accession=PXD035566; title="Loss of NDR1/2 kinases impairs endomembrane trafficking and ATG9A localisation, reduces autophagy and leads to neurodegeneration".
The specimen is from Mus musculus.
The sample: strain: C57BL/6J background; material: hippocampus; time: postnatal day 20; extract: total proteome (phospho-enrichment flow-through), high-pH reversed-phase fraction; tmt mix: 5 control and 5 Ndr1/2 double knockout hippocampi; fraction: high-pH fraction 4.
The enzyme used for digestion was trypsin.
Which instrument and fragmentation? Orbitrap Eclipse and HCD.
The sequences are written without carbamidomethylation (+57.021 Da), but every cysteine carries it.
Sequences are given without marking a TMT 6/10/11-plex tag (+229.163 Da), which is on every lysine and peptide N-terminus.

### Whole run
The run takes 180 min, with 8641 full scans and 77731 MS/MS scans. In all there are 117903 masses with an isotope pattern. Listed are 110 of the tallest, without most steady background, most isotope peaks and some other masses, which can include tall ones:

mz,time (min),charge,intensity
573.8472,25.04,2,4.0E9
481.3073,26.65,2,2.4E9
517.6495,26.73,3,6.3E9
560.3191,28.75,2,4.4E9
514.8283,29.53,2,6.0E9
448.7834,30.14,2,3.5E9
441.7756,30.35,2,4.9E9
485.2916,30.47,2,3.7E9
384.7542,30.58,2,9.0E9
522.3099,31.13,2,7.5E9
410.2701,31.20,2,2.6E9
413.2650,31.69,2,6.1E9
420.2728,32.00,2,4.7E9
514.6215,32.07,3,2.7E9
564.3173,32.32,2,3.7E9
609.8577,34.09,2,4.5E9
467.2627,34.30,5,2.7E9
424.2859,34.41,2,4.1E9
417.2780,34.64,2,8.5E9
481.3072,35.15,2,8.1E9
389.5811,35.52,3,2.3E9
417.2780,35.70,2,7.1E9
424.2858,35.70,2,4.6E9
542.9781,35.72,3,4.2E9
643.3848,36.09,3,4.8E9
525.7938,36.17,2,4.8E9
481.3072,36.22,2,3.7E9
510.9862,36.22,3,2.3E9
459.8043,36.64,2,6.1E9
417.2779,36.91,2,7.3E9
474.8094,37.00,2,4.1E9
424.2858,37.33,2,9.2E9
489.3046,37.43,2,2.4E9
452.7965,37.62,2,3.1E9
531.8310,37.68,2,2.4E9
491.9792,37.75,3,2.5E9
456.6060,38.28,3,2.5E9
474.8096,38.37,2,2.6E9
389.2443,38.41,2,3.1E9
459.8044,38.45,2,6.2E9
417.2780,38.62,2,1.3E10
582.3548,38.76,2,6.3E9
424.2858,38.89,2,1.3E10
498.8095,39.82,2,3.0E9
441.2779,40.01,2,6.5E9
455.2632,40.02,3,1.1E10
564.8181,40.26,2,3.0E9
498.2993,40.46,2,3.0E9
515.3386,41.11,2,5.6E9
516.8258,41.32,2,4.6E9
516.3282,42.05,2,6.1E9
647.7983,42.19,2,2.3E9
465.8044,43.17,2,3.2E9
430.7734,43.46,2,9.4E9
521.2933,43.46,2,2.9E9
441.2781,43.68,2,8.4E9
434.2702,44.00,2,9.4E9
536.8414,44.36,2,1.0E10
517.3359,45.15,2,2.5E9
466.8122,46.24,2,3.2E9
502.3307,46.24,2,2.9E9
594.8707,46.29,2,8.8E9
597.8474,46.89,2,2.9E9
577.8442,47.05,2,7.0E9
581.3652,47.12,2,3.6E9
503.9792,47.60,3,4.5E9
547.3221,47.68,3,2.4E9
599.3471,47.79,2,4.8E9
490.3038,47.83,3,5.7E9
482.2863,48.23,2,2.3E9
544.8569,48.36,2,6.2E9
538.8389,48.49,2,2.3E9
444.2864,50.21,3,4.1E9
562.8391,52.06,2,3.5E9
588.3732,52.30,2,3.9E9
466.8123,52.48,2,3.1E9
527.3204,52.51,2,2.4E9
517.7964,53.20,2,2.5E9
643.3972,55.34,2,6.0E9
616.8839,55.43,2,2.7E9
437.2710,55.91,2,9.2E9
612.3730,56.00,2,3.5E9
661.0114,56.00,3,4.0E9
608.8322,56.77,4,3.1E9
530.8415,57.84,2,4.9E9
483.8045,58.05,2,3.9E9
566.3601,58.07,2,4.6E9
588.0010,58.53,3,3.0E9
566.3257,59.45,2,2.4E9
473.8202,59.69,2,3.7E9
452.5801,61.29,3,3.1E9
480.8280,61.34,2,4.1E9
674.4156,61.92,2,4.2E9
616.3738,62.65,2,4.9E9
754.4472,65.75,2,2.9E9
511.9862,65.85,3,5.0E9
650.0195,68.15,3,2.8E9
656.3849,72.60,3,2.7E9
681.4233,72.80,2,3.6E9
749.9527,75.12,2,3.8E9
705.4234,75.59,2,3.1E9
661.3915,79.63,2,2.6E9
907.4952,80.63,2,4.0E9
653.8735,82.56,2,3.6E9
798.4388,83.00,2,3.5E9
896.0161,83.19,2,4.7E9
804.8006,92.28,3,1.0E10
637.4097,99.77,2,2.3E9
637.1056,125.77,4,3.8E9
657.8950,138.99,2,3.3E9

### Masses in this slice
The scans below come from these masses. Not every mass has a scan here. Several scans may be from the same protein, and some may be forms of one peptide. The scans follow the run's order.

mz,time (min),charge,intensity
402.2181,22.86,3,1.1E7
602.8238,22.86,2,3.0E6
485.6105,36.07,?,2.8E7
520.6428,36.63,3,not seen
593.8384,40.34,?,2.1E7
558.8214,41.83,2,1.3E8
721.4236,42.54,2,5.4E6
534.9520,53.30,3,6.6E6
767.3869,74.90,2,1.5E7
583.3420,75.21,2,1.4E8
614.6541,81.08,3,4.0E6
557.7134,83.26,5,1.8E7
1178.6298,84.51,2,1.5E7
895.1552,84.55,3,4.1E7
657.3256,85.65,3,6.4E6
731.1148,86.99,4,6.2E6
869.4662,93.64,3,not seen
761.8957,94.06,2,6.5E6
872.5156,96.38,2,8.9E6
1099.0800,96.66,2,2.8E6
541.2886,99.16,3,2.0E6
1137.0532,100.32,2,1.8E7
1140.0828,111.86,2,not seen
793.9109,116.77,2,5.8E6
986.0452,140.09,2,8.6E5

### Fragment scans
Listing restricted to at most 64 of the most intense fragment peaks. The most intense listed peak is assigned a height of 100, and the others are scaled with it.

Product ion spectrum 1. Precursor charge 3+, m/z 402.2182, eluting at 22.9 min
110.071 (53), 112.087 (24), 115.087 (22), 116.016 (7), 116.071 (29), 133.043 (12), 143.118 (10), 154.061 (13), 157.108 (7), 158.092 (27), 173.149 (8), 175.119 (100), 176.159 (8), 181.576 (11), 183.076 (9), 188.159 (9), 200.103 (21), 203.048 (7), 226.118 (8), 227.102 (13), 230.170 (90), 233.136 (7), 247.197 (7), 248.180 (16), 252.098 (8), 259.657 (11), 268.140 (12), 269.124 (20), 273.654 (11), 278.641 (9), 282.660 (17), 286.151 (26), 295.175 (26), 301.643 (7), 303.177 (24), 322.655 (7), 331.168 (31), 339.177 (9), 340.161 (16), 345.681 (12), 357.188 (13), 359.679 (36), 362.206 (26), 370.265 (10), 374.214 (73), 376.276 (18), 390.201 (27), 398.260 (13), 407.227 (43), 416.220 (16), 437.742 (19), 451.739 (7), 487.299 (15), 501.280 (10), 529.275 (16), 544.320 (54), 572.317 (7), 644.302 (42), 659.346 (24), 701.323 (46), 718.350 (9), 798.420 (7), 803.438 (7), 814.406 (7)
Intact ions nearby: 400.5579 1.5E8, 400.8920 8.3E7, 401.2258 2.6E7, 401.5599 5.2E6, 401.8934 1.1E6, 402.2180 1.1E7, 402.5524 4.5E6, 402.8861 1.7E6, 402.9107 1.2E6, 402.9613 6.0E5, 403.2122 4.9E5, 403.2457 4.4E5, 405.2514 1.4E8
Top candidate: CRDGLAQR
How sure: 0.99
From: Brevican core protein (Bcan, Q61361)
Fragment assignments:
m/z 175.119: y1
m/z 230.170: whole tag
m/z 374.214: y3
m/z 544.320: y5
m/z 701.323: b4-NH3
m/z 644.302: b3-NH3
m/z 359.679: b4++
m/z 331.168: b3++
m/z 158.092: y1-NH3
m/z 390.201: b1
m/z 286.151: y2-NH3
m/z 362.206: a1
m/z 303.177: y2
m/z 112.087: Imm-R-NH3
m/z 659.346: y6
m/z 200.103: int(AQ)
m/z 416.220: b5++
m/z 529.275: b2-NH3
m/z 487.299: y4
m/z 357.188: y3-NH3
m/z 133.043: Imm-C(cam)
m/z 273.654: b2++
m/z 718.350: b4
m/z 814.406: b5-NH3
m/z 157.108: y1-H2O
m/z 451.739: b6++
m/z 322.655: b3-NH3++
m/z 798.420: y7-NH3

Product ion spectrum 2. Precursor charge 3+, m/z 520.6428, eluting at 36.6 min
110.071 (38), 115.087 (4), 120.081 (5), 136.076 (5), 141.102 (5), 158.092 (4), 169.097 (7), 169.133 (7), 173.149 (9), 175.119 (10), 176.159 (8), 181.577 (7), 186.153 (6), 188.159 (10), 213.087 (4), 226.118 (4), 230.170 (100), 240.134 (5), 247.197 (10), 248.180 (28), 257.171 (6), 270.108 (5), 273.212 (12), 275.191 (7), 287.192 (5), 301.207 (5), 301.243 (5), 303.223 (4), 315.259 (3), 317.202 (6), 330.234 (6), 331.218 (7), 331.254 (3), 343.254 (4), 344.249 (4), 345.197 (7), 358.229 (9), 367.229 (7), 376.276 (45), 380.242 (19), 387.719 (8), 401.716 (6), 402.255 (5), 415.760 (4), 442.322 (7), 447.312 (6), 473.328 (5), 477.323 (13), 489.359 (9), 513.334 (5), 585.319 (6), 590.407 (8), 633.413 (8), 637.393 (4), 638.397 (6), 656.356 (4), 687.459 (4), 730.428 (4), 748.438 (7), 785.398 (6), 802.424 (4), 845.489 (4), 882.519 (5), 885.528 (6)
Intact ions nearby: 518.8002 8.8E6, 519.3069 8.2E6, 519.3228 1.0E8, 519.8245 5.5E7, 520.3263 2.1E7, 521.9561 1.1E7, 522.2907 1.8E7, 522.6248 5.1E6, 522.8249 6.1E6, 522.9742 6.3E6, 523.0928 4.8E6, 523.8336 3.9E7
Top candidate: SREAEAPTLK
How sure: 0.99
From: Apoptotic chromatin condensation inducer in the nucleus (Acin1, Q9JIX8)
Fragment assignments:
m/z 230.170: whole tag
m/z 376.276: y1
m/z 489.359: y2
m/z 590.407: y3
m/z 401.716: b5++
m/z 785.398: b5-NH3
m/z 585.319: b3-NH3
m/z 317.202: b1
m/z 287.192: y3-NH3++
m/z 802.424: b5
m/z 687.459: y4
m/z 656.356: b4-NH3

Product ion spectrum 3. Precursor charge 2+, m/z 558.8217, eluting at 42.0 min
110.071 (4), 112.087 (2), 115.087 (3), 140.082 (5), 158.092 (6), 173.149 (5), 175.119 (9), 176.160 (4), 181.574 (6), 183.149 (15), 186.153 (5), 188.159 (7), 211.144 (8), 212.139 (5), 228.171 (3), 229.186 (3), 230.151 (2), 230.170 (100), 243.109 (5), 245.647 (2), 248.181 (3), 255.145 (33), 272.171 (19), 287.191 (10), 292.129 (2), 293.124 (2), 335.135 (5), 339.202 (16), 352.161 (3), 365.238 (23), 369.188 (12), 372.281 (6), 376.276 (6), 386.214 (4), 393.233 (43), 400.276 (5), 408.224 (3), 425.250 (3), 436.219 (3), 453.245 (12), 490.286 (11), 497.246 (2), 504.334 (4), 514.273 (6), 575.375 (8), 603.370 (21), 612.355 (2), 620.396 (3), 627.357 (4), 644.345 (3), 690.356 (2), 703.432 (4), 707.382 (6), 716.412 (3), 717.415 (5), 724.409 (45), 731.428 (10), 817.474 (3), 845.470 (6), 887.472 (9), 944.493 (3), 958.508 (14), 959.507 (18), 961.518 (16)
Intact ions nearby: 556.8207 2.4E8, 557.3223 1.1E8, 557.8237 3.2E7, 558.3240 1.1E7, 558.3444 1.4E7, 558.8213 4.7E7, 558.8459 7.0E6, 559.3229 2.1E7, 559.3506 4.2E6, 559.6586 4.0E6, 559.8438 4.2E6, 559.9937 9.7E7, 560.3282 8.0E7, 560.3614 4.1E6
Top candidate: YPIQNPR
How sure: 0.99
From: Brevican core protein (Bcan, Q61361)
Fragment assignments:
m/z 230.170: whole tag
m/z 724.409: y6
m/z 393.233: b1
m/z 255.145: y2-NH3
m/z 365.238: a1
m/z 603.370: b3
m/z 272.171: y2
m/z 339.202: int(PIQ)
m/z 183.149: int(PI-CO)
m/z 369.188: y3-NH3
m/z 453.245: int(PIQN)
m/z 490.286: b2
m/z 731.428: b4
m/z 175.119: y1
m/z 575.375: a3
m/z 211.144: int(PI)
m/z 845.470: b5
m/z 158.092: y1-NH3
m/z 514.273: y4
m/z 707.382: y6-NH3
m/z 243.109: int(QN)
m/z 386.214: y3
m/z 703.432: a4
m/z 627.357: y5
m/z 817.474: a5
m/z 497.246: y4-NH3
m/z 112.087: Imm-R-NH3

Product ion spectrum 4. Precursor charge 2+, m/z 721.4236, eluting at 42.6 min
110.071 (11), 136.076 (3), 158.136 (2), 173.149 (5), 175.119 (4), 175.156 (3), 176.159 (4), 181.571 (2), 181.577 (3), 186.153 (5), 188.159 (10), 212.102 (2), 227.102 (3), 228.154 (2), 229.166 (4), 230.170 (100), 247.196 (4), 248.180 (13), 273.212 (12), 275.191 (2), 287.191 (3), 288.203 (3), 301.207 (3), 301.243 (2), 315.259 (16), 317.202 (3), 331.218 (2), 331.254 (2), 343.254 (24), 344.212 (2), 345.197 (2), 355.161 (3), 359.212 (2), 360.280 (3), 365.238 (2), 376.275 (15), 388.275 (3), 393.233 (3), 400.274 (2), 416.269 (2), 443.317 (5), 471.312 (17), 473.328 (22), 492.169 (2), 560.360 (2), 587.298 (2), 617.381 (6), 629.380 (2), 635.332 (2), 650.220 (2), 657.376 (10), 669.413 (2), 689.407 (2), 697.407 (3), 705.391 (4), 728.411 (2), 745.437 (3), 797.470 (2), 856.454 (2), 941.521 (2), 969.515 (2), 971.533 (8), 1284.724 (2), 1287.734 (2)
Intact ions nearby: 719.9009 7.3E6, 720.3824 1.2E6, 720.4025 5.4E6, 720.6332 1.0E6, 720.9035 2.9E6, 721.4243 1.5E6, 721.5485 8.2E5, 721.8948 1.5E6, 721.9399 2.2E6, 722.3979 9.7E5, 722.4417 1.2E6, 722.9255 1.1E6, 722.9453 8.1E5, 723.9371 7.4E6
Top candidate: LQPEQGSPK
How sure: 0.99
From: Apoptotic chromatin condensation inducer in the nucleus (Acin1, Q9JIX8)
Fragment assignments:
m/z 230.170: whole tag
m/z 343.254: b1
m/z 473.328: y2
m/z 471.312: b2
m/z 315.259: a1
m/z 376.275: y1
m/z 971.533: y7
m/z 617.381: y4
m/z 443.317: a2
m/z 355.161: int(QPE)
m/z 745.437: y5
m/z 697.407: b4
m/z 728.411: y5-NH3
m/z 941.521: a7
m/z 560.360: y3
m/z 969.515: b7
m/z 669.413: a4

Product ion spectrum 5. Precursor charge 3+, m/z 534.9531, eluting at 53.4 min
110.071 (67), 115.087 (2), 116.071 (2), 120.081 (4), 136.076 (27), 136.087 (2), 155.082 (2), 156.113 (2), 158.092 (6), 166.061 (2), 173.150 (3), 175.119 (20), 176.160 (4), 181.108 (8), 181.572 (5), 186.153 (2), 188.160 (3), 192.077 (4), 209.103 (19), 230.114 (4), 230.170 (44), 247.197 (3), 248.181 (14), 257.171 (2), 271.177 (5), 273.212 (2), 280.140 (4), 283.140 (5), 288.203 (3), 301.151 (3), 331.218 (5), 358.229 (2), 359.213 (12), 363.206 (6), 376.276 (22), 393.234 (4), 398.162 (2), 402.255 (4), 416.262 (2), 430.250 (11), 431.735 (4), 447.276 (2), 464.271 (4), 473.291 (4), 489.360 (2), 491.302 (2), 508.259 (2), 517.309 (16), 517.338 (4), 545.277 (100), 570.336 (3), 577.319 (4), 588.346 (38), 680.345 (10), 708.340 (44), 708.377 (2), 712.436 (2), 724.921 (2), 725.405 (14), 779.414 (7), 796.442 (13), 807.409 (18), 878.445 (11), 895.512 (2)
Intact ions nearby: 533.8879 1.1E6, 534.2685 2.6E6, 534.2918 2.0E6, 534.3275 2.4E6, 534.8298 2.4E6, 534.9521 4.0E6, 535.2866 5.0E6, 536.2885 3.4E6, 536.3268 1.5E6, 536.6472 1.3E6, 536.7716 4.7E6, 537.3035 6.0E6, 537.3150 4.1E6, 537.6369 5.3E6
Top candidate: EADYVAHATQLR
How sure: 0.99
From: Heme-binding protein 1 (Hebp1, Q9R257)
Fragment assignments:
m/z 545.277: b3
m/z 110.071: Imm-H
m/z 230.170: whole tag
m/z 708.340: b4
m/z 588.346: y5
m/z 136.076: Imm-Y
m/z 175.119: y1
m/z 209.103: int(AH)
m/z 807.409: b5
m/z 517.309: y4
m/z 725.405: y6
m/z 796.442: y7
m/z 359.213: b1
m/z 878.445: b6
m/z 430.250: b2
m/z 680.345: a4
m/z 181.108: int(AH-CO)
m/z 779.414: y7-NH3
m/z 363.206: y6++
m/z 158.092: y1-NH3
m/z 331.218: a1
m/z 271.177: y2-NH3
m/z 283.140: int(ATQ-H2O)
m/z 230.114: int(TQ)
m/z 280.140: int(AHA)
m/z 402.255: a2
m/z 570.336: y5-H2O
m/z 288.203: y2
m/z 301.151: int(ATQ)
m/z 416.262: y3
m/z 708.377: y6-NH3
m/z 508.259: b7++
m/z 895.512: y8

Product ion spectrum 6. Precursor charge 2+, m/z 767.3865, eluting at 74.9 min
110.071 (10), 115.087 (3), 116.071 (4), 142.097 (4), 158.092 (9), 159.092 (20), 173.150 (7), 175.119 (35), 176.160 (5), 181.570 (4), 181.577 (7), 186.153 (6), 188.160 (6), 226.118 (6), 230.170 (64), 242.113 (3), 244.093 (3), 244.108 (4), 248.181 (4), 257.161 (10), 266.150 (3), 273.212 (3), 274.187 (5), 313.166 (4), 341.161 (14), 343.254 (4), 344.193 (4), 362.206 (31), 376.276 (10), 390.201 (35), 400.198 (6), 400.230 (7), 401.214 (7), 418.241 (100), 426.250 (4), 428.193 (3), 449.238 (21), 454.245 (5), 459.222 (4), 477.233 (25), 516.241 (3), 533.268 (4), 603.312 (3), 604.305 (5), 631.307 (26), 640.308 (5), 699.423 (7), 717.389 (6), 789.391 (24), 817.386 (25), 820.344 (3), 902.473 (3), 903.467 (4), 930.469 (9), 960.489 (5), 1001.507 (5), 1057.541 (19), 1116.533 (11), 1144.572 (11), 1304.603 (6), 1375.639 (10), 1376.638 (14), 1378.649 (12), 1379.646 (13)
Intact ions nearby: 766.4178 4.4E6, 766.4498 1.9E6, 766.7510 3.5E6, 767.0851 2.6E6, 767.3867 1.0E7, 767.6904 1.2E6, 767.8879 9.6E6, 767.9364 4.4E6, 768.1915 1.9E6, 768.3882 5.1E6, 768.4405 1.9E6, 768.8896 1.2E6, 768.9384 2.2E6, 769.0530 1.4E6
Top candidate: CSPGWLADGSVR
How sure: 0.99
From: Brevican core protein (Bcan, Q61361)
Fragment assignments:
m/z 418.241: y4
m/z 230.170: whole tag
m/z 390.201: b1
m/z 175.119: y1
m/z 362.206: a1
m/z 631.307: b4
m/z 477.233: b2
m/z 817.386: b5
m/z 789.391: a5
m/z 449.238: a2
m/z 159.092: Imm-W
m/z 1057.541: y10
m/z 341.161: int(PGW)
m/z 1116.533: b8
m/z 1144.572: y11
m/z 257.161: y2-NH3
m/z 930.469: b6
m/z 158.092: y1-NH3
m/z 400.230: y4-H2O
m/z 401.214: y4-NH3
m/z 717.389: y7
m/z 454.245: int(PGWL)
m/z 960.489: y9
m/z 1001.507: b7
m/z 640.308: int(PGWLAD)
m/z 274.187: y2
m/z 604.305: y6
m/z 903.467: y8
m/z 533.268: y5
m/z 459.222: b2-H2O
m/z 344.193: y3-NH3
m/z 244.108: int(GW)
m/z 603.312: a4
m/z 242.113: int(SPG)
m/z 428.193: int(SPGW)
m/z 244.093: int(ADG)
m/z 902.473: a6
m/z 516.241: y5-NH3

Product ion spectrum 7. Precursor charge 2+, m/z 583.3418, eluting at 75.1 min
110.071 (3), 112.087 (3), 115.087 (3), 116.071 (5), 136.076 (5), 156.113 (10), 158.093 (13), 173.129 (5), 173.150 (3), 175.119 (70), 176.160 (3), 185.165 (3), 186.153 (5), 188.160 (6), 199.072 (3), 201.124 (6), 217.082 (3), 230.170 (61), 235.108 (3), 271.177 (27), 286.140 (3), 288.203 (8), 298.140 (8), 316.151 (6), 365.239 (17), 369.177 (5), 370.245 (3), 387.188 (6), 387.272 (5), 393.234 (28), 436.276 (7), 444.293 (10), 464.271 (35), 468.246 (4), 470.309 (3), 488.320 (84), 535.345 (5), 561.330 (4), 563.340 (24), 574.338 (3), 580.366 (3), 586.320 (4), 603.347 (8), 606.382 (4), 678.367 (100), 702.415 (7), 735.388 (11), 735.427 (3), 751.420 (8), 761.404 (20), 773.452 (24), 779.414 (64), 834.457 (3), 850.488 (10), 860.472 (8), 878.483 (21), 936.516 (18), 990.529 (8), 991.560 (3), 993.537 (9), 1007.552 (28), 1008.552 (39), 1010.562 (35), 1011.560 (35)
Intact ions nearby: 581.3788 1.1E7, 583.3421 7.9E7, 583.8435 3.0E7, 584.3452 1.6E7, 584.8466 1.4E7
Top candidate: YAVDTVLR
How sure: 0.99
From: Brevican core protein (Bcan, Q61361)
Fragment assignments:
m/z 678.367: b4
m/z 488.320: y4
m/z 175.119: y1
m/z 779.414: b5
m/z 230.170: whole tag
m/z 464.271: b2
m/z 393.234: b1
m/z 271.177: y2-NH3
m/z 773.452: y7
m/z 563.340: b3
m/z 878.483: b6
m/z 761.404: b5-H2O
m/z 365.239: a1
m/z 158.093: y1-NH3
m/z 850.488: a6
m/z 860.472: b6-H2O
m/z 288.203: y2
m/z 603.347: y5
m/z 751.420: a5
m/z 298.140: int(VDT-H2O)
m/z 436.276: a2
m/z 702.415: y6
m/z 387.188: int(AVDT)
m/z 316.151: int(VDT)
m/z 201.124: int(TV)
m/z 173.129: int(TV-CO)
m/z 535.345: a3
m/z 136.076: Imm-Y
m/z 387.272: y3
m/z 586.320: y5-NH3
m/z 574.338: parent-H2O++
m/z 370.245: y3-NH3
m/z 470.309: y4-H2O
m/z 112.087: Imm-R-NH3
m/z 286.140: int(AVD)
m/z 217.082: int(DT)
m/z 991.560: b7
m/z 199.072: int(DT-H2O)

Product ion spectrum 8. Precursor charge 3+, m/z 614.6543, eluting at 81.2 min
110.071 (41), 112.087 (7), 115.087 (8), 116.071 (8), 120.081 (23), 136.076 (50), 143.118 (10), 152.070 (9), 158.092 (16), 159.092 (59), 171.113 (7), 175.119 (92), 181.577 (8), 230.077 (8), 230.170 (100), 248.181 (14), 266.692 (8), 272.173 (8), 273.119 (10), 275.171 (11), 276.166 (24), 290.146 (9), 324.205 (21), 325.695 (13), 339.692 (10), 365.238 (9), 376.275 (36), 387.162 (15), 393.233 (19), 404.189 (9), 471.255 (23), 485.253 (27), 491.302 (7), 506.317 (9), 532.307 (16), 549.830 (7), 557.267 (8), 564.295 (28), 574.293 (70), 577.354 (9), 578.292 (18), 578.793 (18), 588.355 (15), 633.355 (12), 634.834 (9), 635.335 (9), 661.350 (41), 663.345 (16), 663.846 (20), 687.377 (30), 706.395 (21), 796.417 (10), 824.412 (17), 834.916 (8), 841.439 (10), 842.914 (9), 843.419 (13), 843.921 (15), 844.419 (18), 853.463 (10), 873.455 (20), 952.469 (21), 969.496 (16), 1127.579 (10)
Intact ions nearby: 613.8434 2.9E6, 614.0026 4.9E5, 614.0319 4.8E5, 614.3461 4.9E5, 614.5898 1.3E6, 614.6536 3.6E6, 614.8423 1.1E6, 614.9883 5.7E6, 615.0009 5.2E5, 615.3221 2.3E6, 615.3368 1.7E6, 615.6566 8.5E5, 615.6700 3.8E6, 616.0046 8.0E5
Top candidate: YREYQWIGLNDR
How sure: 0.99
From: Brevican core protein (Bcan, Q61361)
Fragment assignments:
m/z 230.170: whole tag
m/z 175.119: y1
m/z 574.293: y5
m/z 159.092: Imm-W
m/z 136.076: Imm-Y
m/z 661.350: b3-NH3
m/z 687.377: y6
m/z 485.253: b5++
m/z 952.469: b5-NH3
m/z 873.455: y7
m/z 663.846: b8++ isotope
m/z 393.233: b1
m/z 578.793: b6++ isotope
m/z 578.292: b6++
m/z 824.412: b4-NH3
m/z 532.307: b2-NH3
m/z 663.345: b8++
m/z 969.496: b5
m/z 158.092: y1-NH3
m/z 387.162: y3-NH3
m/z 275.171: b2++
m/z 143.118: int(IG-CO)
m/z 273.119: y2-NH3
m/z 339.692: b3++
m/z 841.439: b4
m/z 404.189: y3
m/z 635.335: b7++ isotope
m/z 290.146: y2
m/z 634.834: b7++
m/z 365.238: a1
m/z 230.077: int(ND)
m/z 557.267: y5-NH3
m/z 112.087: Imm-R-NH3
m/z 171.113: int(IG)

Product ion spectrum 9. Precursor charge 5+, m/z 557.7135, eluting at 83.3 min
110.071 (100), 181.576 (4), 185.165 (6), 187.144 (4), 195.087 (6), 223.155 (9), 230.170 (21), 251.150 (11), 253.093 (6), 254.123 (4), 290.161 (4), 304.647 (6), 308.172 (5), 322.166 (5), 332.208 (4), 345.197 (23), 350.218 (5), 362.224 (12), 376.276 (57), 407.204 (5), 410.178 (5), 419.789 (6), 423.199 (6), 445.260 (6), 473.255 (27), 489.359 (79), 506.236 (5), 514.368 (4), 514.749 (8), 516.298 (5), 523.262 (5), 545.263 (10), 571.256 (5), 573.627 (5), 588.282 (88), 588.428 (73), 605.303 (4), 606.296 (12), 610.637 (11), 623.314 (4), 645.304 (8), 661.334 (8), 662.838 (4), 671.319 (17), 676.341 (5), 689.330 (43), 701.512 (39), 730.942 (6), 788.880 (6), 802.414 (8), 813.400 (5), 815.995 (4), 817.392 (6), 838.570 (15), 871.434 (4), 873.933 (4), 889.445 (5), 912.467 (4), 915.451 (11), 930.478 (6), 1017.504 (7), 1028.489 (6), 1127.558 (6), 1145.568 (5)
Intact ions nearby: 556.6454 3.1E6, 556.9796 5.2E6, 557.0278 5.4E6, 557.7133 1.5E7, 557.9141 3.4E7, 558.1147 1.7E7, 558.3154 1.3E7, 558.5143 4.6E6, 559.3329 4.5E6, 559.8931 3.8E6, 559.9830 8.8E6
Top candidate: DQDTLSQHGIHDGLTVHLVIK
How sure: 0.99
From: Ubiquilin-1 (Ubqln1, Q8R317)
Fragment assignments:
m/z 110.071: Imm-H
m/z 588.282: b3
m/z 489.359: y2
m/z 588.428: y3
m/z 376.276: y1
m/z 689.330: b4
m/z 701.512: y4
m/z 473.255: b2
m/z 345.197: b1
m/z 230.170: whole tag
m/z 671.319: b4-H2O
m/z 838.570: y5
m/z 606.296: b9++
m/z 915.451: b15-H2O++
m/z 251.150: int(IH)
m/z 545.263: b13+++
m/z 223.155: int(IH-CO)
m/z 661.334: a4
m/z 802.414: b5
m/z 1017.504: b7
m/z 817.392: b13++
m/z 419.789: y5++
m/z 195.087: int(HG)
m/z 730.942: y11++
m/z 423.199: int(GIHD)
m/z 253.093: int(HD)
m/z 445.260: a2
m/z 788.880: b12++
m/z 308.172: int(HGI)
m/z 410.178: int(SQHG)
m/z 350.218: int(VHL)
m/z 889.445: b6
m/z 571.256: b3-NH3
m/z 873.933: b14++
m/z 871.434: b6-H2O
m/z 662.838: b10++
m/z 815.995: y13++

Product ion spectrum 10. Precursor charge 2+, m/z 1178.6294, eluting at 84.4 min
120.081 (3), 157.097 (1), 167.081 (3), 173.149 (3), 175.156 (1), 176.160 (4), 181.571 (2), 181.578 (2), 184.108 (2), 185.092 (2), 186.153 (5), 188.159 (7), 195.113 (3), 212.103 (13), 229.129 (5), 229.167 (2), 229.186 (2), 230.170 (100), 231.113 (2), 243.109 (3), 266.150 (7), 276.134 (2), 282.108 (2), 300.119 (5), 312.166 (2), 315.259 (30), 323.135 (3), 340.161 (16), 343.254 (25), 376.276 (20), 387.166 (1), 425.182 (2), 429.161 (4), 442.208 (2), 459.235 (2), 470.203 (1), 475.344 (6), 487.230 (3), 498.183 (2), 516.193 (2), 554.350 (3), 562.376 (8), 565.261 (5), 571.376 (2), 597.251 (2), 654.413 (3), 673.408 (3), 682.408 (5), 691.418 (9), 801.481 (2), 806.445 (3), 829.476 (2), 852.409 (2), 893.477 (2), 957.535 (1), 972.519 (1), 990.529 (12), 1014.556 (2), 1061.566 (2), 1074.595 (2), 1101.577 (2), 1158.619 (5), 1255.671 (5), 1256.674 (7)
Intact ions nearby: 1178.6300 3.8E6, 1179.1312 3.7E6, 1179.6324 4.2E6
Top candidate: IPNQFQGSPPAPSDESVK
How sure: 0.99
From: Heme-binding protein 1 (Hebp1, Q9R257)
Fragment assignments:
m/z 230.170: whole tag
m/z 315.259: a1
m/z 343.254: b1
m/z 376.276: y1
m/z 340.161: int(PNQ)
m/z 990.529: y7
m/z 691.418: y4
m/z 562.376: y3
m/z 1256.674: y10 isotope
m/z 266.150: int(PPA)
m/z 475.344: y2
m/z 565.261: int(PPAPSD)
m/z 1255.671: y10
m/z 1158.619: y9
m/z 300.119: int(PSD)
m/z 682.408: b4
m/z 429.161: int(PSDE)
m/z 487.230: int(PNQF)
m/z 554.350: b3
m/z 654.413: a4
m/z 120.081: Imm-F
m/z 806.445: y5
m/z 673.408: y4-H2O
m/z 801.481: a5
m/z 1061.566: y8
m/z 516.193: int(PSDES)
m/z 829.476: b5
m/z 893.477: y6
m/z 597.251: int(PAPSDE)
m/z 282.108: int(PSD-H2O)
m/z 1014.556: b7
m/z 957.535: b6
m/z 972.519: y7-H2O

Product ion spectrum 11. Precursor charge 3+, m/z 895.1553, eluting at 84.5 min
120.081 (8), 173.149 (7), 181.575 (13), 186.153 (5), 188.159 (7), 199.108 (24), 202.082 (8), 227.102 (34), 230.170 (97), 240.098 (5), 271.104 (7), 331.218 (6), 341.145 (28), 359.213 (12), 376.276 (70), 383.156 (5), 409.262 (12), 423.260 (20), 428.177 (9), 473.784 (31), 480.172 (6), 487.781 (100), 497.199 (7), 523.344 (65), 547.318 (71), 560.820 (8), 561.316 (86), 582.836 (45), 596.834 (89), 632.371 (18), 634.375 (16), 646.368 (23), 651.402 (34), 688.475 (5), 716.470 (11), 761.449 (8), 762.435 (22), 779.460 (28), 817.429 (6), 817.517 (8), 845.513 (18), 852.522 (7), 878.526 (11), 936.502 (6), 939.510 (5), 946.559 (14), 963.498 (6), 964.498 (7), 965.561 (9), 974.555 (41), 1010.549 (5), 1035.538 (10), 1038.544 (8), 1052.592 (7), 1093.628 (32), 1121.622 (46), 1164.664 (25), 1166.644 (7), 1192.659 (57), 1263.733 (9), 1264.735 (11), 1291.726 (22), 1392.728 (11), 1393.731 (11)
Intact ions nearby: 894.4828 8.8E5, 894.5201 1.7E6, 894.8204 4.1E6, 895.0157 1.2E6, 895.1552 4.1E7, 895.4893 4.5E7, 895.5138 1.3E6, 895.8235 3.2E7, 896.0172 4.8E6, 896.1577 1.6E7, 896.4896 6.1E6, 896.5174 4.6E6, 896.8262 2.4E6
Top candidate: EKEEFAVPENSSVQQFK
How sure: 0.99
From: Ubiquilin-1 (Ubqln1, Q8R317)
Fragment assignments:
m/z 487.781: b4++
m/z 230.170: whole tag
m/z 596.834: b6++
m/z 561.316: b5++
m/z 376.276: y1
m/z 523.344: y2
m/z 1192.659: b6
m/z 1121.622: b5
m/z 974.555: b4
m/z 227.102: int(PE)
m/z 651.402: y3
m/z 1093.628: a5
m/z 779.460: y4
m/z 341.145: int(PEN)
m/z 1164.664: a6
m/z 199.108: int(PE-CO)
m/z 646.368: b7++
m/z 762.435: y4-NH3
m/z 1291.726: b7
m/z 423.260: b3++
m/z 845.513: b3
m/z 634.375: y3-NH3
m/z 946.559: a4
m/z 359.213: b1
m/z 1393.731: y10 isotope
m/z 878.526: y5
m/z 1392.728: y10
m/z 1264.735: a7 isotope
m/z 716.470: b2
m/z 1263.733: a7
m/z 965.561: y6
m/z 428.177: int(PENS)
m/z 817.517: a3
m/z 202.082: int(NS)
m/z 120.081: Imm-F
m/z 761.449: y4-H2O
m/z 1052.592: y7
m/z 1166.644: y8
m/z 331.218: a1
m/z 688.475: a2

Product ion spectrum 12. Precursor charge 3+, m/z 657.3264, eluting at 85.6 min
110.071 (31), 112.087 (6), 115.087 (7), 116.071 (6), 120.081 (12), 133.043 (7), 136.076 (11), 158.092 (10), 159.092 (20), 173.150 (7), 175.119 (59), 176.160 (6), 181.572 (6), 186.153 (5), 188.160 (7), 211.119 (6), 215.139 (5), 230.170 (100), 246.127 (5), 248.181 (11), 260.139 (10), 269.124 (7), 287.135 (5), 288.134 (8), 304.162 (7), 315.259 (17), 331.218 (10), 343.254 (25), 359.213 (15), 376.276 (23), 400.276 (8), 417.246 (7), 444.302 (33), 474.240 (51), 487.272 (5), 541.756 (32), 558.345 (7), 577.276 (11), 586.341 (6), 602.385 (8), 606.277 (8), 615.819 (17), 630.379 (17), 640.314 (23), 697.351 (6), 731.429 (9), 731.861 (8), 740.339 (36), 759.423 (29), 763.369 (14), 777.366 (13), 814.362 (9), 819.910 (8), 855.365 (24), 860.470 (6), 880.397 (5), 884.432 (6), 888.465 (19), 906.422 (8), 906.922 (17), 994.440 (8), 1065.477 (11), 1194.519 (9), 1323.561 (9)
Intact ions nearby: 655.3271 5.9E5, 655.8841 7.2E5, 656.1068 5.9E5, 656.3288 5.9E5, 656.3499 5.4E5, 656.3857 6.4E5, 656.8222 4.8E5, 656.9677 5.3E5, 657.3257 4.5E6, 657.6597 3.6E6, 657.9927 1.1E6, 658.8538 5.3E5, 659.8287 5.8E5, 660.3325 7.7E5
Top candidate: LTWEEARDYCLER
How sure: 0.99
From: Brevican core protein (Bcan, Q61361)
Fragment assignments:
m/z 230.170: whole tag
m/z 175.119: y1
m/z 740.339: y5
m/z 444.302: b2
m/z 541.756: y8++
m/z 759.423: b4
m/z 343.254: b1
m/z 855.365: y6
m/z 159.092: Imm-W
m/z 888.465: b5
m/z 615.819: b8++
m/z 315.259: a1
m/z 630.379: b3
m/z 777.366: b10++
m/z 136.076: Imm-Y
m/z 577.276: y4
m/z 1065.477: y8-NH3
m/z 158.092: y1-NH3
m/z 260.139: int(TW-CO)
m/z 1323.561: y10-NH3
m/z 731.429: a4
m/z 814.362: y12++
m/z 1194.519: y9-NH3
m/z 602.385: a3
m/z 606.277: y9++
m/z 994.440: y7-NH3
m/z 288.134: int(TW)
m/z 417.246: y3
m/z 133.043: Imm-C(cam)
m/z 304.162: y2
m/z 112.087: Imm-R-NH3
m/z 697.351: b9++
m/z 860.470: a5
m/z 287.135: y2-NH3

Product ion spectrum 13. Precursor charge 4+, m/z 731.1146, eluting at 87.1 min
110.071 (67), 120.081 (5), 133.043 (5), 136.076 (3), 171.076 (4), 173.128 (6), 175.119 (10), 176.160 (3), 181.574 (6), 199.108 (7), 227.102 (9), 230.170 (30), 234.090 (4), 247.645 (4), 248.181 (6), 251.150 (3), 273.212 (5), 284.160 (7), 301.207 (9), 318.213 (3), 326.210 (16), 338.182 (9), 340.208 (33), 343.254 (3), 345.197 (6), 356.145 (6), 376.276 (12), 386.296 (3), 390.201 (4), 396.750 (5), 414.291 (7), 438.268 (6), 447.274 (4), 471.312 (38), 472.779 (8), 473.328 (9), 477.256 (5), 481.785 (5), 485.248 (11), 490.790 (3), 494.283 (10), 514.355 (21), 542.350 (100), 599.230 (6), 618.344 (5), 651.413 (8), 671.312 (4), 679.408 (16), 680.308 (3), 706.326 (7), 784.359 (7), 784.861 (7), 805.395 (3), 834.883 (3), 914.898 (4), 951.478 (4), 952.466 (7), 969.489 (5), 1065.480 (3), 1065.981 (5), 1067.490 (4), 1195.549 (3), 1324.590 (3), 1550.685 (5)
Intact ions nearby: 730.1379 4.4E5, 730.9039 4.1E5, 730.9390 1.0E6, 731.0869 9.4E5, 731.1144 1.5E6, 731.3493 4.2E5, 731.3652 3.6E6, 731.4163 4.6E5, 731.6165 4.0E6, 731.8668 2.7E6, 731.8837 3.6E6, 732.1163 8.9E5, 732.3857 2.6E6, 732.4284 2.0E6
Top candidate: ALGAHLTSICTPEEQDFVNDRYR
How sure: 0.99
From: Brevican core protein (Bcan, Q61361)
Fragment assignments:
m/z 542.350: b4
m/z 110.071: Imm-H
m/z 471.312: b3
m/z 340.208: b5++
m/z 230.170: whole tag
m/z 514.355: a4
m/z 679.408: b5
m/z 485.248: y7++
m/z 494.283: y3
m/z 175.119: y1
m/z 301.207: b1
m/z 338.182: y2
m/z 227.102: int(PE)
m/z 651.413: a5
m/z 784.861: y12++ isotope
m/z 952.466: y7-NH3
m/z 706.326: y5-NH3
m/z 784.359: y12++
m/z 199.108: int(TP)
m/z 414.291: b2
m/z 356.145: int(PEE)
m/z 599.230: int(PEEQD)
m/z 438.268: b7-H2O++
m/z 273.212: a1
m/z 1550.685: y12-NH3
m/z 481.785: b8-H2O++
m/z 477.256: y3-NH3
m/z 1065.981: y17++ isotope
m/z 396.750: b6++
m/z 120.081: Imm-F
m/z 969.489: y7
m/z 618.344: b10-H2O++
m/z 133.043: Imm-C(cam)
m/z 914.898: y14++
m/z 247.645: y3++
m/z 447.274: b7++
m/z 951.478: y7-H2O
m/z 1067.490: y8-NH3
m/z 671.312: y10++
m/z 490.790: b8++
m/z 1324.590: y10-NH3
m/z 834.883: y13++
m/z 805.395: y6-NH3
m/z 1065.480: y17++
m/z 1195.549: y9-NH3
m/z 136.076: Imm-Y
m/z 386.296: a2
m/z 251.150: int(HL)

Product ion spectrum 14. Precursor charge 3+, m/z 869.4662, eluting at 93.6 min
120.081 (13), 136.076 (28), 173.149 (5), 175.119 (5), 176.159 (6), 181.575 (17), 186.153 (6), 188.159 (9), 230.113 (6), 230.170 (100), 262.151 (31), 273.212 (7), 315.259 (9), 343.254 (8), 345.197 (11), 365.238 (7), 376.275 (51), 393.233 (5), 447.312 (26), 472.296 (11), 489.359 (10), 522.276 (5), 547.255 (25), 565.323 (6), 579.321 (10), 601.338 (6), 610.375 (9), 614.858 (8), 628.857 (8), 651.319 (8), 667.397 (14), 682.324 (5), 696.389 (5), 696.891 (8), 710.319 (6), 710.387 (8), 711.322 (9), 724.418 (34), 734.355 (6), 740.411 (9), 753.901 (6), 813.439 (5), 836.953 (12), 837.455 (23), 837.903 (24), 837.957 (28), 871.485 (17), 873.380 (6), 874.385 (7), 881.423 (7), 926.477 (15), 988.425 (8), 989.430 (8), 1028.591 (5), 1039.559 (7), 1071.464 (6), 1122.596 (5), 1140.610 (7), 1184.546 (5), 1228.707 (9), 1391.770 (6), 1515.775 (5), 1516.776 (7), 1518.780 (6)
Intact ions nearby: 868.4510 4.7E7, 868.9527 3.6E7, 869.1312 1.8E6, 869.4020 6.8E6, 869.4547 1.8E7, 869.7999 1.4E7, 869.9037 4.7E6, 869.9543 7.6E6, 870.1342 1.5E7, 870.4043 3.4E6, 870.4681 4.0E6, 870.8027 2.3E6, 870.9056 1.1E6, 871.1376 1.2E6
Top candidate: IEEREGITVYSTQFGGYAK
How sure: 0.99
From: Heme-binding protein 1 (Hebp1, Q9R257)
Fragment assignments:
m/z 230.170: whole tag
m/z 376.275: y1
m/z 724.418: y5
m/z 136.076: Imm-Y
m/z 447.312: y2
m/z 871.485: y6
m/z 926.477: b6-NH3
m/z 667.397: y4
m/z 120.081: Imm-F
m/z 472.296: b2
m/z 579.321: b8++
m/z 315.259: a1
m/z 740.411: b4-NH3
m/z 610.375: y3
m/z 343.254: b1
m/z 710.387: b10++
m/z 628.857: b9++
m/z 1039.559: b7-NH3
m/z 1140.610: b8-NH3
m/z 753.901: b11++
m/z 601.338: b3

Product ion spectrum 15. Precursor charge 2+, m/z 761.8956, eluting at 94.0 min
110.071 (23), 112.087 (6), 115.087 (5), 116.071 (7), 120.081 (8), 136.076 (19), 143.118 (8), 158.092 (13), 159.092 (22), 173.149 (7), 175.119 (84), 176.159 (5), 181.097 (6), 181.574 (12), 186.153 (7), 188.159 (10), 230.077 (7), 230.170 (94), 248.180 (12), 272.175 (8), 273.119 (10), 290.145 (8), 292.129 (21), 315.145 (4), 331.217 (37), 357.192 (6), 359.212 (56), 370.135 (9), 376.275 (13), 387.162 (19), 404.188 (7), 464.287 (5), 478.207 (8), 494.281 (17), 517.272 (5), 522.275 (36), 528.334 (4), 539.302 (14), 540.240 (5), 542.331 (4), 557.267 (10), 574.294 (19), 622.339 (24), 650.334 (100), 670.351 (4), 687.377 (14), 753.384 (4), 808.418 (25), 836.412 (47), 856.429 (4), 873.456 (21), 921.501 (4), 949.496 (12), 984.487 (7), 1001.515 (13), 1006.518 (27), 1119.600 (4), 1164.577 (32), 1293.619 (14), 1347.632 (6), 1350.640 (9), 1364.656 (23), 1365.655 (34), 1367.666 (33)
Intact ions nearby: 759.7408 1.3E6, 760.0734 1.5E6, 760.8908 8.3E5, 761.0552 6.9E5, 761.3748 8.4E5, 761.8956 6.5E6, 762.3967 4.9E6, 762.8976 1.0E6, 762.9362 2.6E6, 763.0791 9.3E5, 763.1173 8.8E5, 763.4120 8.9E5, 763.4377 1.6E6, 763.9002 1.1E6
Relative to scan 8, the neutral mass is about 319.16 Da lighter. Shared peaks include that scan's y1, y2, y3, y5, y6 and y7. Moved by the same mass: that scan's b4 to 522.275 (b2 here), b5 to 650.334 (b3 here).
Top candidate: EYQWIGLNDR
How sure: 0.99
From: Brevican core protein (Bcan, Q61361)
Fragment assignments:
m/z 650.334: b3
m/z 230.170: whole tag
m/z 175.119: y1
m/z 359.212: b1
m/z 836.412: b4
m/z 331.217: a1
m/z 522.275: b2
m/z 1164.577: y9
m/z 1006.518: b6
m/z 808.418: a4
m/z 622.339: a3
m/z 159.092: Imm-W
m/z 873.456: y7
m/z 292.129: int(YQ)
m/z 387.162: y3-NH3
m/z 574.294: y5
m/z 136.076: Imm-Y
m/z 494.281: a2
m/z 687.377: y6
m/z 158.092: y1-NH3
m/z 1001.515: y8
m/z 949.496: b5
m/z 273.119: y2-NH3
m/z 557.267: y5-NH3
m/z 290.145: y2
m/z 478.207: int(YQW)
m/z 984.487: y8-NH3
m/z 230.077: int(ND)
m/z 404.188: y3
m/z 112.087: Imm-R-NH3
m/z 357.192: int(WIG)
m/z 517.272: y4
m/z 856.429: y7-NH3
m/z 670.351: y6-NH3
m/z 1119.600: b7
m/z 315.145: int(QW)
m/z 921.501: a5
m/z 753.384: parent-NH3++

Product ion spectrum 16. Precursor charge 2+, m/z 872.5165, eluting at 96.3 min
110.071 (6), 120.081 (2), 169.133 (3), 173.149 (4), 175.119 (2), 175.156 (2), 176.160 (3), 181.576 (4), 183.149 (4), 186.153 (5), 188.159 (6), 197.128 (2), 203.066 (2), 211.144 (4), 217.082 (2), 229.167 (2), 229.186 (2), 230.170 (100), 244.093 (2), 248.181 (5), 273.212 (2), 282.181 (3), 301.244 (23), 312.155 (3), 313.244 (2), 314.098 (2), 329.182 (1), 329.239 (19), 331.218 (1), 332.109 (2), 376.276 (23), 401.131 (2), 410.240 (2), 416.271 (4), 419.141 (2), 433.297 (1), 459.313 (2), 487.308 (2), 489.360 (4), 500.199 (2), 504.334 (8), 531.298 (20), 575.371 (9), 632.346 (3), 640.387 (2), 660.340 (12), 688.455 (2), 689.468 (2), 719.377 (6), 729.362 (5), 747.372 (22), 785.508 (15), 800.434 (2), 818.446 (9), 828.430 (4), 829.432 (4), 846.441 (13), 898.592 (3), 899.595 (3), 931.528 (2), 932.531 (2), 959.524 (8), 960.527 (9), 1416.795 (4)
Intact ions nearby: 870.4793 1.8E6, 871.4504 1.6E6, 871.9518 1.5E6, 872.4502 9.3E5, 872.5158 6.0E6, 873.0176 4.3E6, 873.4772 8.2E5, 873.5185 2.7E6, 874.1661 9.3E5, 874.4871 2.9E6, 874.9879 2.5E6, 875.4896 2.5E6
Top candidate: VSDESVLPLAQK
How sure: 0.99
From: Apoptotic chromatin condensation inducer in the nucleus (Acin1, Q9JIX8)
Fragment assignments:
m/z 230.170: whole tag
m/z 301.244: a1
m/z 376.276: y1
m/z 747.372: b5
m/z 531.298: b3
m/z 329.239: b1
m/z 785.508: y5
m/z 846.441: b6
m/z 660.340: b4
m/z 575.371: y3
m/z 960.527: b7 isotope
m/z 818.446: a6
m/z 959.524: b7
m/z 504.334: y2
m/z 719.377: a5
m/z 729.362: b5-H2O
m/z 183.149: int(LP-CO)
m/z 211.144: int(LP)
m/z 416.271: b2
m/z 828.430: b6-H2O
m/z 632.346: a4
m/z 282.181: int(PLA)
m/z 899.595: y6 isotope
m/z 898.592: y6
m/z 487.308: y2-NH3
m/z 688.455: y4
m/z 932.531: a7 isotope
m/z 931.528: a7
m/z 217.082: int(ES)
m/z 332.109: int(SDE)
m/z 203.066: int(SD)
m/z 419.141: int(SDES)
m/z 314.098: int(SDE-H2O)
m/z 410.240: int(PLAQ)

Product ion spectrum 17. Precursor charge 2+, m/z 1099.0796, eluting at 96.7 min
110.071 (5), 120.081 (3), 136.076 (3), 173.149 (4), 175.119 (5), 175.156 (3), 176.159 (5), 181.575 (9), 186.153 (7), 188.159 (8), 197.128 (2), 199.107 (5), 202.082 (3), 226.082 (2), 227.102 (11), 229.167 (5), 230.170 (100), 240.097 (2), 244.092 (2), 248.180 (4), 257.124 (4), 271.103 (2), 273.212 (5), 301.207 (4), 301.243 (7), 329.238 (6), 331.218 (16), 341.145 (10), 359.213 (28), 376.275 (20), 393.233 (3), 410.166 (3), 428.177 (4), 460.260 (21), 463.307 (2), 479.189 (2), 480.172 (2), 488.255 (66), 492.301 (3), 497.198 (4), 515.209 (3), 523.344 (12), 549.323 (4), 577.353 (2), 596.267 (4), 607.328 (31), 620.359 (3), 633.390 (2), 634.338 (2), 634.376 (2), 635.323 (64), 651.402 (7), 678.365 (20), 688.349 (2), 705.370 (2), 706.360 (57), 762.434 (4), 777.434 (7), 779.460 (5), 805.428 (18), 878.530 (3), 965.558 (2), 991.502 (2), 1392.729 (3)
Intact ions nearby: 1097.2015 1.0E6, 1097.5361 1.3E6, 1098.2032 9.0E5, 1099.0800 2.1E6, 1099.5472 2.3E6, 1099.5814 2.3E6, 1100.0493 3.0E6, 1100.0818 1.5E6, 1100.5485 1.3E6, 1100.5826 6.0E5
Relative to scan 11, the neutral mass is about 486.30 Da lighter. Recurring here: that scan's b1, y1, y2, y3, y4, y5, y6 and y10. Moved by the same mass: that scan's b4 to 488.255 (b2 here), b5 to 635.323 (b3 here), b6 to 706.360 (b4 here), b7 to 805.428 (b5 here).
Top candidate: EEFAVPENSSVQQFK
How sure: 0.99
From: Ubiquilin-1 (Ubqln1, Q8R317)
Fragment assignments:
m/z 230.170: whole tag
m/z 488.255: b2
m/z 635.323: b3
m/z 706.360: b4
m/z 607.328: a3
m/z 359.213: b1
m/z 460.260: a2
m/z 376.275: y1
m/z 678.365: a4
m/z 805.428: b5
m/z 331.218: a1
m/z 523.344: y2
m/z 227.102: int(PE)
m/z 341.145: int(PEN)
m/z 777.434: a5
m/z 651.402: y3
m/z 779.460: y4
m/z 199.107: int(PE-CO)
m/z 762.434: y4-NH3
m/z 428.177: int(PENS)
m/z 257.124: int(QQ)
m/z 120.081: Imm-F
m/z 1392.729: y10
m/z 515.209: int(PENSS)
m/z 202.082: int(NS)
m/z 878.530: y5
m/z 688.349: b4-H2O
m/z 634.376: y3-NH3
m/z 226.082: int(EN-H2O)
m/z 244.092: int(EN)
m/z 965.558: y6
m/z 633.390: y3-H2O
m/z 197.128: int(VP)

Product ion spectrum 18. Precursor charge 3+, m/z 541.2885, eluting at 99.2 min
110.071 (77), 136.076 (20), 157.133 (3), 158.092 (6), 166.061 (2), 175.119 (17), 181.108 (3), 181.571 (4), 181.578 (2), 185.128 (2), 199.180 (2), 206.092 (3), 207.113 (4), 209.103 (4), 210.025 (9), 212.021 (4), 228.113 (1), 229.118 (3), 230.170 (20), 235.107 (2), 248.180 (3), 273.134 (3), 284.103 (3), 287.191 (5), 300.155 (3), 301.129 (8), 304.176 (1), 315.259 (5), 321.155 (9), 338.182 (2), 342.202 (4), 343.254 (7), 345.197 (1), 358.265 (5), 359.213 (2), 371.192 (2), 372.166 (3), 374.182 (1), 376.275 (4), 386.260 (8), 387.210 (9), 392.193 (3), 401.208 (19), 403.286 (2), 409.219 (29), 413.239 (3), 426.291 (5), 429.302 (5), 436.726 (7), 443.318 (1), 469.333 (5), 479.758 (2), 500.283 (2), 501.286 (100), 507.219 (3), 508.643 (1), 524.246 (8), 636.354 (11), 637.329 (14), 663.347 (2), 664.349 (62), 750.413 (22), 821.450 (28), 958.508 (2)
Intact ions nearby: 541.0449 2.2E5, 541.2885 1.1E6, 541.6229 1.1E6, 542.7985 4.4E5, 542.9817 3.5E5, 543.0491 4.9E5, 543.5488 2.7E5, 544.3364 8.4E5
Top candidate: GVDYHALLDAYR
How sure: 0.99
From: Deoxyhypusine synthase (Dhps, Q3TXU5)
Fragment assignments:
m/z 501.286: b3
m/z 110.071: Imm-H
m/z 664.349: b4
m/z 409.219: y3
m/z 821.450: y7
m/z 750.413: y6
m/z 230.170: whole tag
m/z 136.076: Imm-Y
m/z 401.208: b5++
m/z 175.119: y1
m/z 637.329: y5
m/z 636.354: a4
m/z 321.155: y2-NH3
m/z 524.246: y4
m/z 301.129: int(YH)
m/z 386.260: b2
m/z 436.726: b6++
m/z 158.092: y1-NH3
m/z 358.265: a2
m/z 287.191: b1
m/z 209.103: int(HA)
m/z 342.202: int(LLD)
m/z 207.113: int(AY-CO)
m/z 300.155: int(LDA)
m/z 392.193: y3-NH3
m/z 372.166: int(YHA)
m/z 157.133: int(AL-CO)
m/z 181.108: int(HA-CO)
m/z 273.134: int(YH-CO)
m/z 229.118: int(LD)
m/z 507.219: y4-NH3
m/z 413.239: int(ALLD)
m/z 338.182: y2
m/z 185.128: int(AL)
m/z 235.107: int(AY)
m/z 958.508: y8
m/z 479.758: y8++

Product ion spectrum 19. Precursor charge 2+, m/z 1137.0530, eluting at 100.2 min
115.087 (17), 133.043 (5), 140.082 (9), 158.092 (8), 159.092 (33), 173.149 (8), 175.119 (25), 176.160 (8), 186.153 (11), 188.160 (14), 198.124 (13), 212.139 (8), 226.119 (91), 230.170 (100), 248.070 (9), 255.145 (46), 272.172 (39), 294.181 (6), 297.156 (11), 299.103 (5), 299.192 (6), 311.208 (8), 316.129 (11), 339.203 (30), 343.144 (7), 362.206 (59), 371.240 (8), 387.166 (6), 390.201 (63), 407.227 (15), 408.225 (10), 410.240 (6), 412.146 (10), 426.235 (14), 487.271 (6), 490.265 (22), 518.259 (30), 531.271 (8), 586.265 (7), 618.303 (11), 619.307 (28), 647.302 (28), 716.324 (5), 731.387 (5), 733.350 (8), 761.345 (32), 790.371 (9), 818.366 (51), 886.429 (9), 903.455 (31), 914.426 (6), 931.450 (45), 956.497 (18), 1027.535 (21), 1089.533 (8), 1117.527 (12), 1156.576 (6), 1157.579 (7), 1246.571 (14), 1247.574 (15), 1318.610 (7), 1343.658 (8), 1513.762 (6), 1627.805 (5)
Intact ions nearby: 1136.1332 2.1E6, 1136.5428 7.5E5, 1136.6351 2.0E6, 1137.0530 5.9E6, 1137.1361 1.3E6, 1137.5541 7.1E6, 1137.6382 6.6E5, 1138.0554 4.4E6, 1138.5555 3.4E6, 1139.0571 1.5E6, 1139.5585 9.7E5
Top candidate: CQENGLWEAPQISCVPR
How sure: 0.99
From: Brevican core protein (Bcan, Q61361)
Fragment assignments:
m/z 230.170: whole tag
m/z 226.119: int(PQ)
m/z 390.201: b1
m/z 362.206: a1
m/z 818.366: b5
m/z 255.145: y2-NH3
m/z 931.450: b6
m/z 272.172: y2
m/z 159.092: Imm-W
m/z 761.345: b4
m/z 903.455: a6
m/z 518.259: b2
m/z 339.203: int(PQI)
m/z 619.307: a3
m/z 647.302: b3
m/z 175.119: y1
m/z 490.265: a2
m/z 1027.535: y9
m/z 956.497: y8
m/z 1247.574: b8 isotope
m/z 1246.571: b8
m/z 426.235: int(PQIS)
m/z 198.124: int(PQ-CO)
m/z 1117.527: b7
m/z 316.129: int(WE)
m/z 297.156: int(APQ)
m/z 618.303: y5
m/z 248.070: int(SC)
m/z 790.371: a5
m/z 371.240: y3
m/z 733.350: a4
m/z 158.092: y1-NH3
m/z 1089.533: a7
m/z 531.271: y4
m/z 586.265: int(PQISC)
m/z 1157.579: y10 isotope
m/z 914.426: b6-NH3
m/z 387.166: int(WEA)
m/z 1156.576: y10
m/z 410.240: int(APQI)
m/z 133.043: Imm-C(cam)
m/z 731.387: y6

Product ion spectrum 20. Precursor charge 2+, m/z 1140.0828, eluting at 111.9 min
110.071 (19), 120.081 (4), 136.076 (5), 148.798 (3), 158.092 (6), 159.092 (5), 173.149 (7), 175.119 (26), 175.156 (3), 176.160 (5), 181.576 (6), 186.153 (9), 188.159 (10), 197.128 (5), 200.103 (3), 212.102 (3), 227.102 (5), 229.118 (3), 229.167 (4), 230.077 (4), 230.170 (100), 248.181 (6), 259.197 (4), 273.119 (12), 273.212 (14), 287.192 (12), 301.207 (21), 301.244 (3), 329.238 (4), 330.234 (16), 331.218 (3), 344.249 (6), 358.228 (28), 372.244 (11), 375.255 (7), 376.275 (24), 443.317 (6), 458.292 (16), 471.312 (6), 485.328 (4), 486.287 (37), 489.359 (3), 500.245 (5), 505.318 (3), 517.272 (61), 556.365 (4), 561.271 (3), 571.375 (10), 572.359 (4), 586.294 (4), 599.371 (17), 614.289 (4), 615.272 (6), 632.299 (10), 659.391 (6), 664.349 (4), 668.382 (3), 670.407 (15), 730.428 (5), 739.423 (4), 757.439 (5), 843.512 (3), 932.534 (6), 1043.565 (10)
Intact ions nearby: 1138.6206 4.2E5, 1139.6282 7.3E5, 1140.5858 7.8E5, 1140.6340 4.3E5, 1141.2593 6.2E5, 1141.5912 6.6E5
Top candidate: GAQIASTGQLYAAWN[Deamidated]GGLDR
How sure: 0.80
From: Brevican core protein (Bcan, Q61361), if the peptide is right
Fragment assignments:
m/z 230.170: whole tag
m/z 517.272: y5
m/z 486.287: b3
m/z 358.228: b2
m/z 175.119: y1
m/z 599.371: b4
m/z 458.292: a3
m/z 330.234: a2
m/z 670.407: b5
m/z 287.192: b1
m/z 273.119: y2-NH3
m/z 571.375: a4
m/z 632.299: y6
m/z 1043.565: b9
m/z 615.272: y6-NH3
m/z 158.092: y1-NH3
m/z 500.245: y5-NH3
m/z 136.076: Imm-Y
m/z 159.092: Imm-W
m/z 757.439: b6
m/z 259.197: a1
m/z 230.077: int(N[Deamidated]GG)
m/z 739.423: b6-H2O
m/z 614.289: y6-H2O
m/z 229.118: int(LD)
m/z 200.103: int(AQ)

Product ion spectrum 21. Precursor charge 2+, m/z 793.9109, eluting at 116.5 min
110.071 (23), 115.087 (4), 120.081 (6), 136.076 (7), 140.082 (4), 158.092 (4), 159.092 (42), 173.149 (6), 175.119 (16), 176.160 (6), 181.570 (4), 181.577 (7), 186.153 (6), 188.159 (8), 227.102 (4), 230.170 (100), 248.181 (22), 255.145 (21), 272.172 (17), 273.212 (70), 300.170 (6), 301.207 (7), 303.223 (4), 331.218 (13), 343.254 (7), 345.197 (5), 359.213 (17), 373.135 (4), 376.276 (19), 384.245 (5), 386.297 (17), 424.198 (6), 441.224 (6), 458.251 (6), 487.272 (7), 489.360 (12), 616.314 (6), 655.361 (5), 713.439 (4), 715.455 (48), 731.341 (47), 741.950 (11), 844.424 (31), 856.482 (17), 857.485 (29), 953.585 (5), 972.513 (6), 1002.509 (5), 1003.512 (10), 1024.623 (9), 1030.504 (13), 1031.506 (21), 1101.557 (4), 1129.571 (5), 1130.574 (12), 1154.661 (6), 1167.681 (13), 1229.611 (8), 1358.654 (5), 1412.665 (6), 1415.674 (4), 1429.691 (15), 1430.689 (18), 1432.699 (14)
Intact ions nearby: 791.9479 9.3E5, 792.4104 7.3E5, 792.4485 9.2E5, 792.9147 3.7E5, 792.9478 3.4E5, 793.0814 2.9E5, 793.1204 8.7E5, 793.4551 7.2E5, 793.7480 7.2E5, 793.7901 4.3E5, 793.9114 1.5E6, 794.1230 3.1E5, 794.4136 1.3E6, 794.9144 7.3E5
Top candidate: EQEDLWVWPR
How sure: 0.99
From: Brevican core protein (Bcan, Q61361)
Fragment assignments:
m/z 230.170: whole tag
m/z 731.341: b4
m/z 159.092: Imm-W
m/z 844.424: b5
m/z 255.145: y2-NH3
m/z 272.172: y2
m/z 856.482: y6
m/z 359.213: b1
m/z 175.119: y1
m/z 1030.504: b6
m/z 331.218: a1
m/z 487.272: b2
m/z 441.224: y3-NH3
m/z 616.314: b3
m/z 458.251: y3
m/z 1002.509: a6
m/z 1129.571: b7
m/z 158.092: y1-NH3
m/z 373.135: int(QED)

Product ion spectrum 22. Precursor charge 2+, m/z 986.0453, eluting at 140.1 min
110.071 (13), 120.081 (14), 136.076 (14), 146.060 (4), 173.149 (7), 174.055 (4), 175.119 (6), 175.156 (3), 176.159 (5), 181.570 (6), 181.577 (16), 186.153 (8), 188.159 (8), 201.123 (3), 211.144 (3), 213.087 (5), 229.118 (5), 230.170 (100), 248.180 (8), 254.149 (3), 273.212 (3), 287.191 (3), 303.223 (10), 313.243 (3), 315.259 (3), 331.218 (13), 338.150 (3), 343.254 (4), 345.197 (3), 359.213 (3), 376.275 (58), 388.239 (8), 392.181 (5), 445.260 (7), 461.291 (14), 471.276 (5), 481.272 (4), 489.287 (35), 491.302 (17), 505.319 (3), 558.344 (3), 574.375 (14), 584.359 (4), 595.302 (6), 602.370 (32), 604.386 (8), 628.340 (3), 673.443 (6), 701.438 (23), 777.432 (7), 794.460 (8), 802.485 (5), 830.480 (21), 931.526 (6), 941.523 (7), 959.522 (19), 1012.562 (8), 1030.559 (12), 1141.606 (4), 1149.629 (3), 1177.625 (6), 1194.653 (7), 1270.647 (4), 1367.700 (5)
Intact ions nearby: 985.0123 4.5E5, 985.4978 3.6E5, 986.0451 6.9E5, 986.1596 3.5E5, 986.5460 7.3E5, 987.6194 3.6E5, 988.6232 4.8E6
Top candidate: TGTLVEEAFW[Trp->Kynurenin]IDK
How sure: 0.90
From: Apoptotic chromatin condensation inducer in the nucleus (Acin1, Q9JIX8)
Fragment assignments:
m/z 230.170: whole tag
m/z 376.275: y1
m/z 489.287: b3
m/z 602.370: b4
m/z 701.438: b5
m/z 830.480: b6
m/z 959.522: b7
m/z 491.302: y2
m/z 574.375: a4
m/z 461.291: a3
m/z 120.081: Imm-F
m/z 331.218: b1
m/z 1030.559: b8
m/z 303.223: a1
m/z 794.460: y4
m/z 1012.562: y6
m/z 388.239: b2
m/z 604.386: y3
m/z 941.523: y5
m/z 777.432: y4-NH3
m/z 931.526: a7
m/z 673.443: a5
m/z 1177.625: b9
m/z 471.276: b3-H2O
m/z 802.485: a6
m/z 229.118: int(VE)
m/z 1367.700: b10
m/z 1270.647: y8
m/z 584.359: b4-H2O
m/z 1141.606: y7
m/z 338.150: int(FW[Trp->Kynurenin])
m/z 201.123: int(VE-CO)
m/z 1149.629: a9

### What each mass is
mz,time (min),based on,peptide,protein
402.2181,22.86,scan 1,CRDGLAQR,Bcan
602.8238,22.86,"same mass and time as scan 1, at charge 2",CRDGLAQR,Bcan
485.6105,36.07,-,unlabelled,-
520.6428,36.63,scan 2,SREAEAPTLK,Acin1
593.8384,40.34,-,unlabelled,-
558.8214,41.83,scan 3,YPIQNPR,Bcan
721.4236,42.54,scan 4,LQPEQGSPK,Acin1
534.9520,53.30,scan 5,EADYVAHATQLR,Hebp1
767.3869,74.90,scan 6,CSPGWLADGSVR,Bcan
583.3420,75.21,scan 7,YAVDTVLR,Bcan
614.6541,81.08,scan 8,YREYQWIGLNDR,Bcan
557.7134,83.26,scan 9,DQDTLSQHGIHDGLTVHLVIK,Ubqln1
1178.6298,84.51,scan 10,IPNQFQGSPPAPSDESVK,Hebp1
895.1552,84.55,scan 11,EKEEFAVPENSSVQQFK,Ubqln1
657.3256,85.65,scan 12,LTWEEARDYCLER,Bcan
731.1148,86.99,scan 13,ALGAHLTSICTPEEQDFVNDRYR,Bcan
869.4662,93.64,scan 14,IEEREGITVYSTQFGGYAK,Hebp1
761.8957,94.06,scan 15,EYQWIGLNDR,Bcan
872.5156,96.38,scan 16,VSDESVLPLAQK,Acin1
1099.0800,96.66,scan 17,EEFAVPENSSVQQFK,Ubqln1
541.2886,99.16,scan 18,GVDYHALLDAYR,Dhps
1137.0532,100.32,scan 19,CQENGLWEAPQISCVPR,Bcan
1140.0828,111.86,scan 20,GAQIASTGQLYAAWN[Deamidated]GGLDR (uncertain),"Bcan, if the peptide is right"
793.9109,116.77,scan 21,EQEDLWVWPR,Bcan
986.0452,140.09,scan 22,TGTLVEEAFW[Trp->Kynurenin]IDK,Acin1

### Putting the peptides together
- Scans 1, 3, 6, 7, 8, 12, 13, 15, 19 and 21: 10 peptides of Brevican core protein (Bcan, Q61361). These scans cover residues 214-220, 267-279, 300-311, 465-474, 694-726, 810-817, 820-827 and 834-850 of its 883 residues. Scan 20 may belong here too.
- Scans 2, 4, 16 and 22: 4 peptides of Apoptotic chromatin condensation inducer in the nucleus (Acin1, Q9JIX8). These scans cover residues 295-304, 496-507, 723-731 and 1034-1046 of its 1338 residues.
- Scans 5, 10 and 14: 3 peptides of Heme-binding protein 1 (Hebp1, Q9R257). These scans cover residues 104-152 of its 190 residues.
- Scans 9, 11 and 17: 3 peptides of Ubiquilin-1 (Ubqln1, Q8R317). These scans cover residues 37-53 and 78-98 of its 582 residues.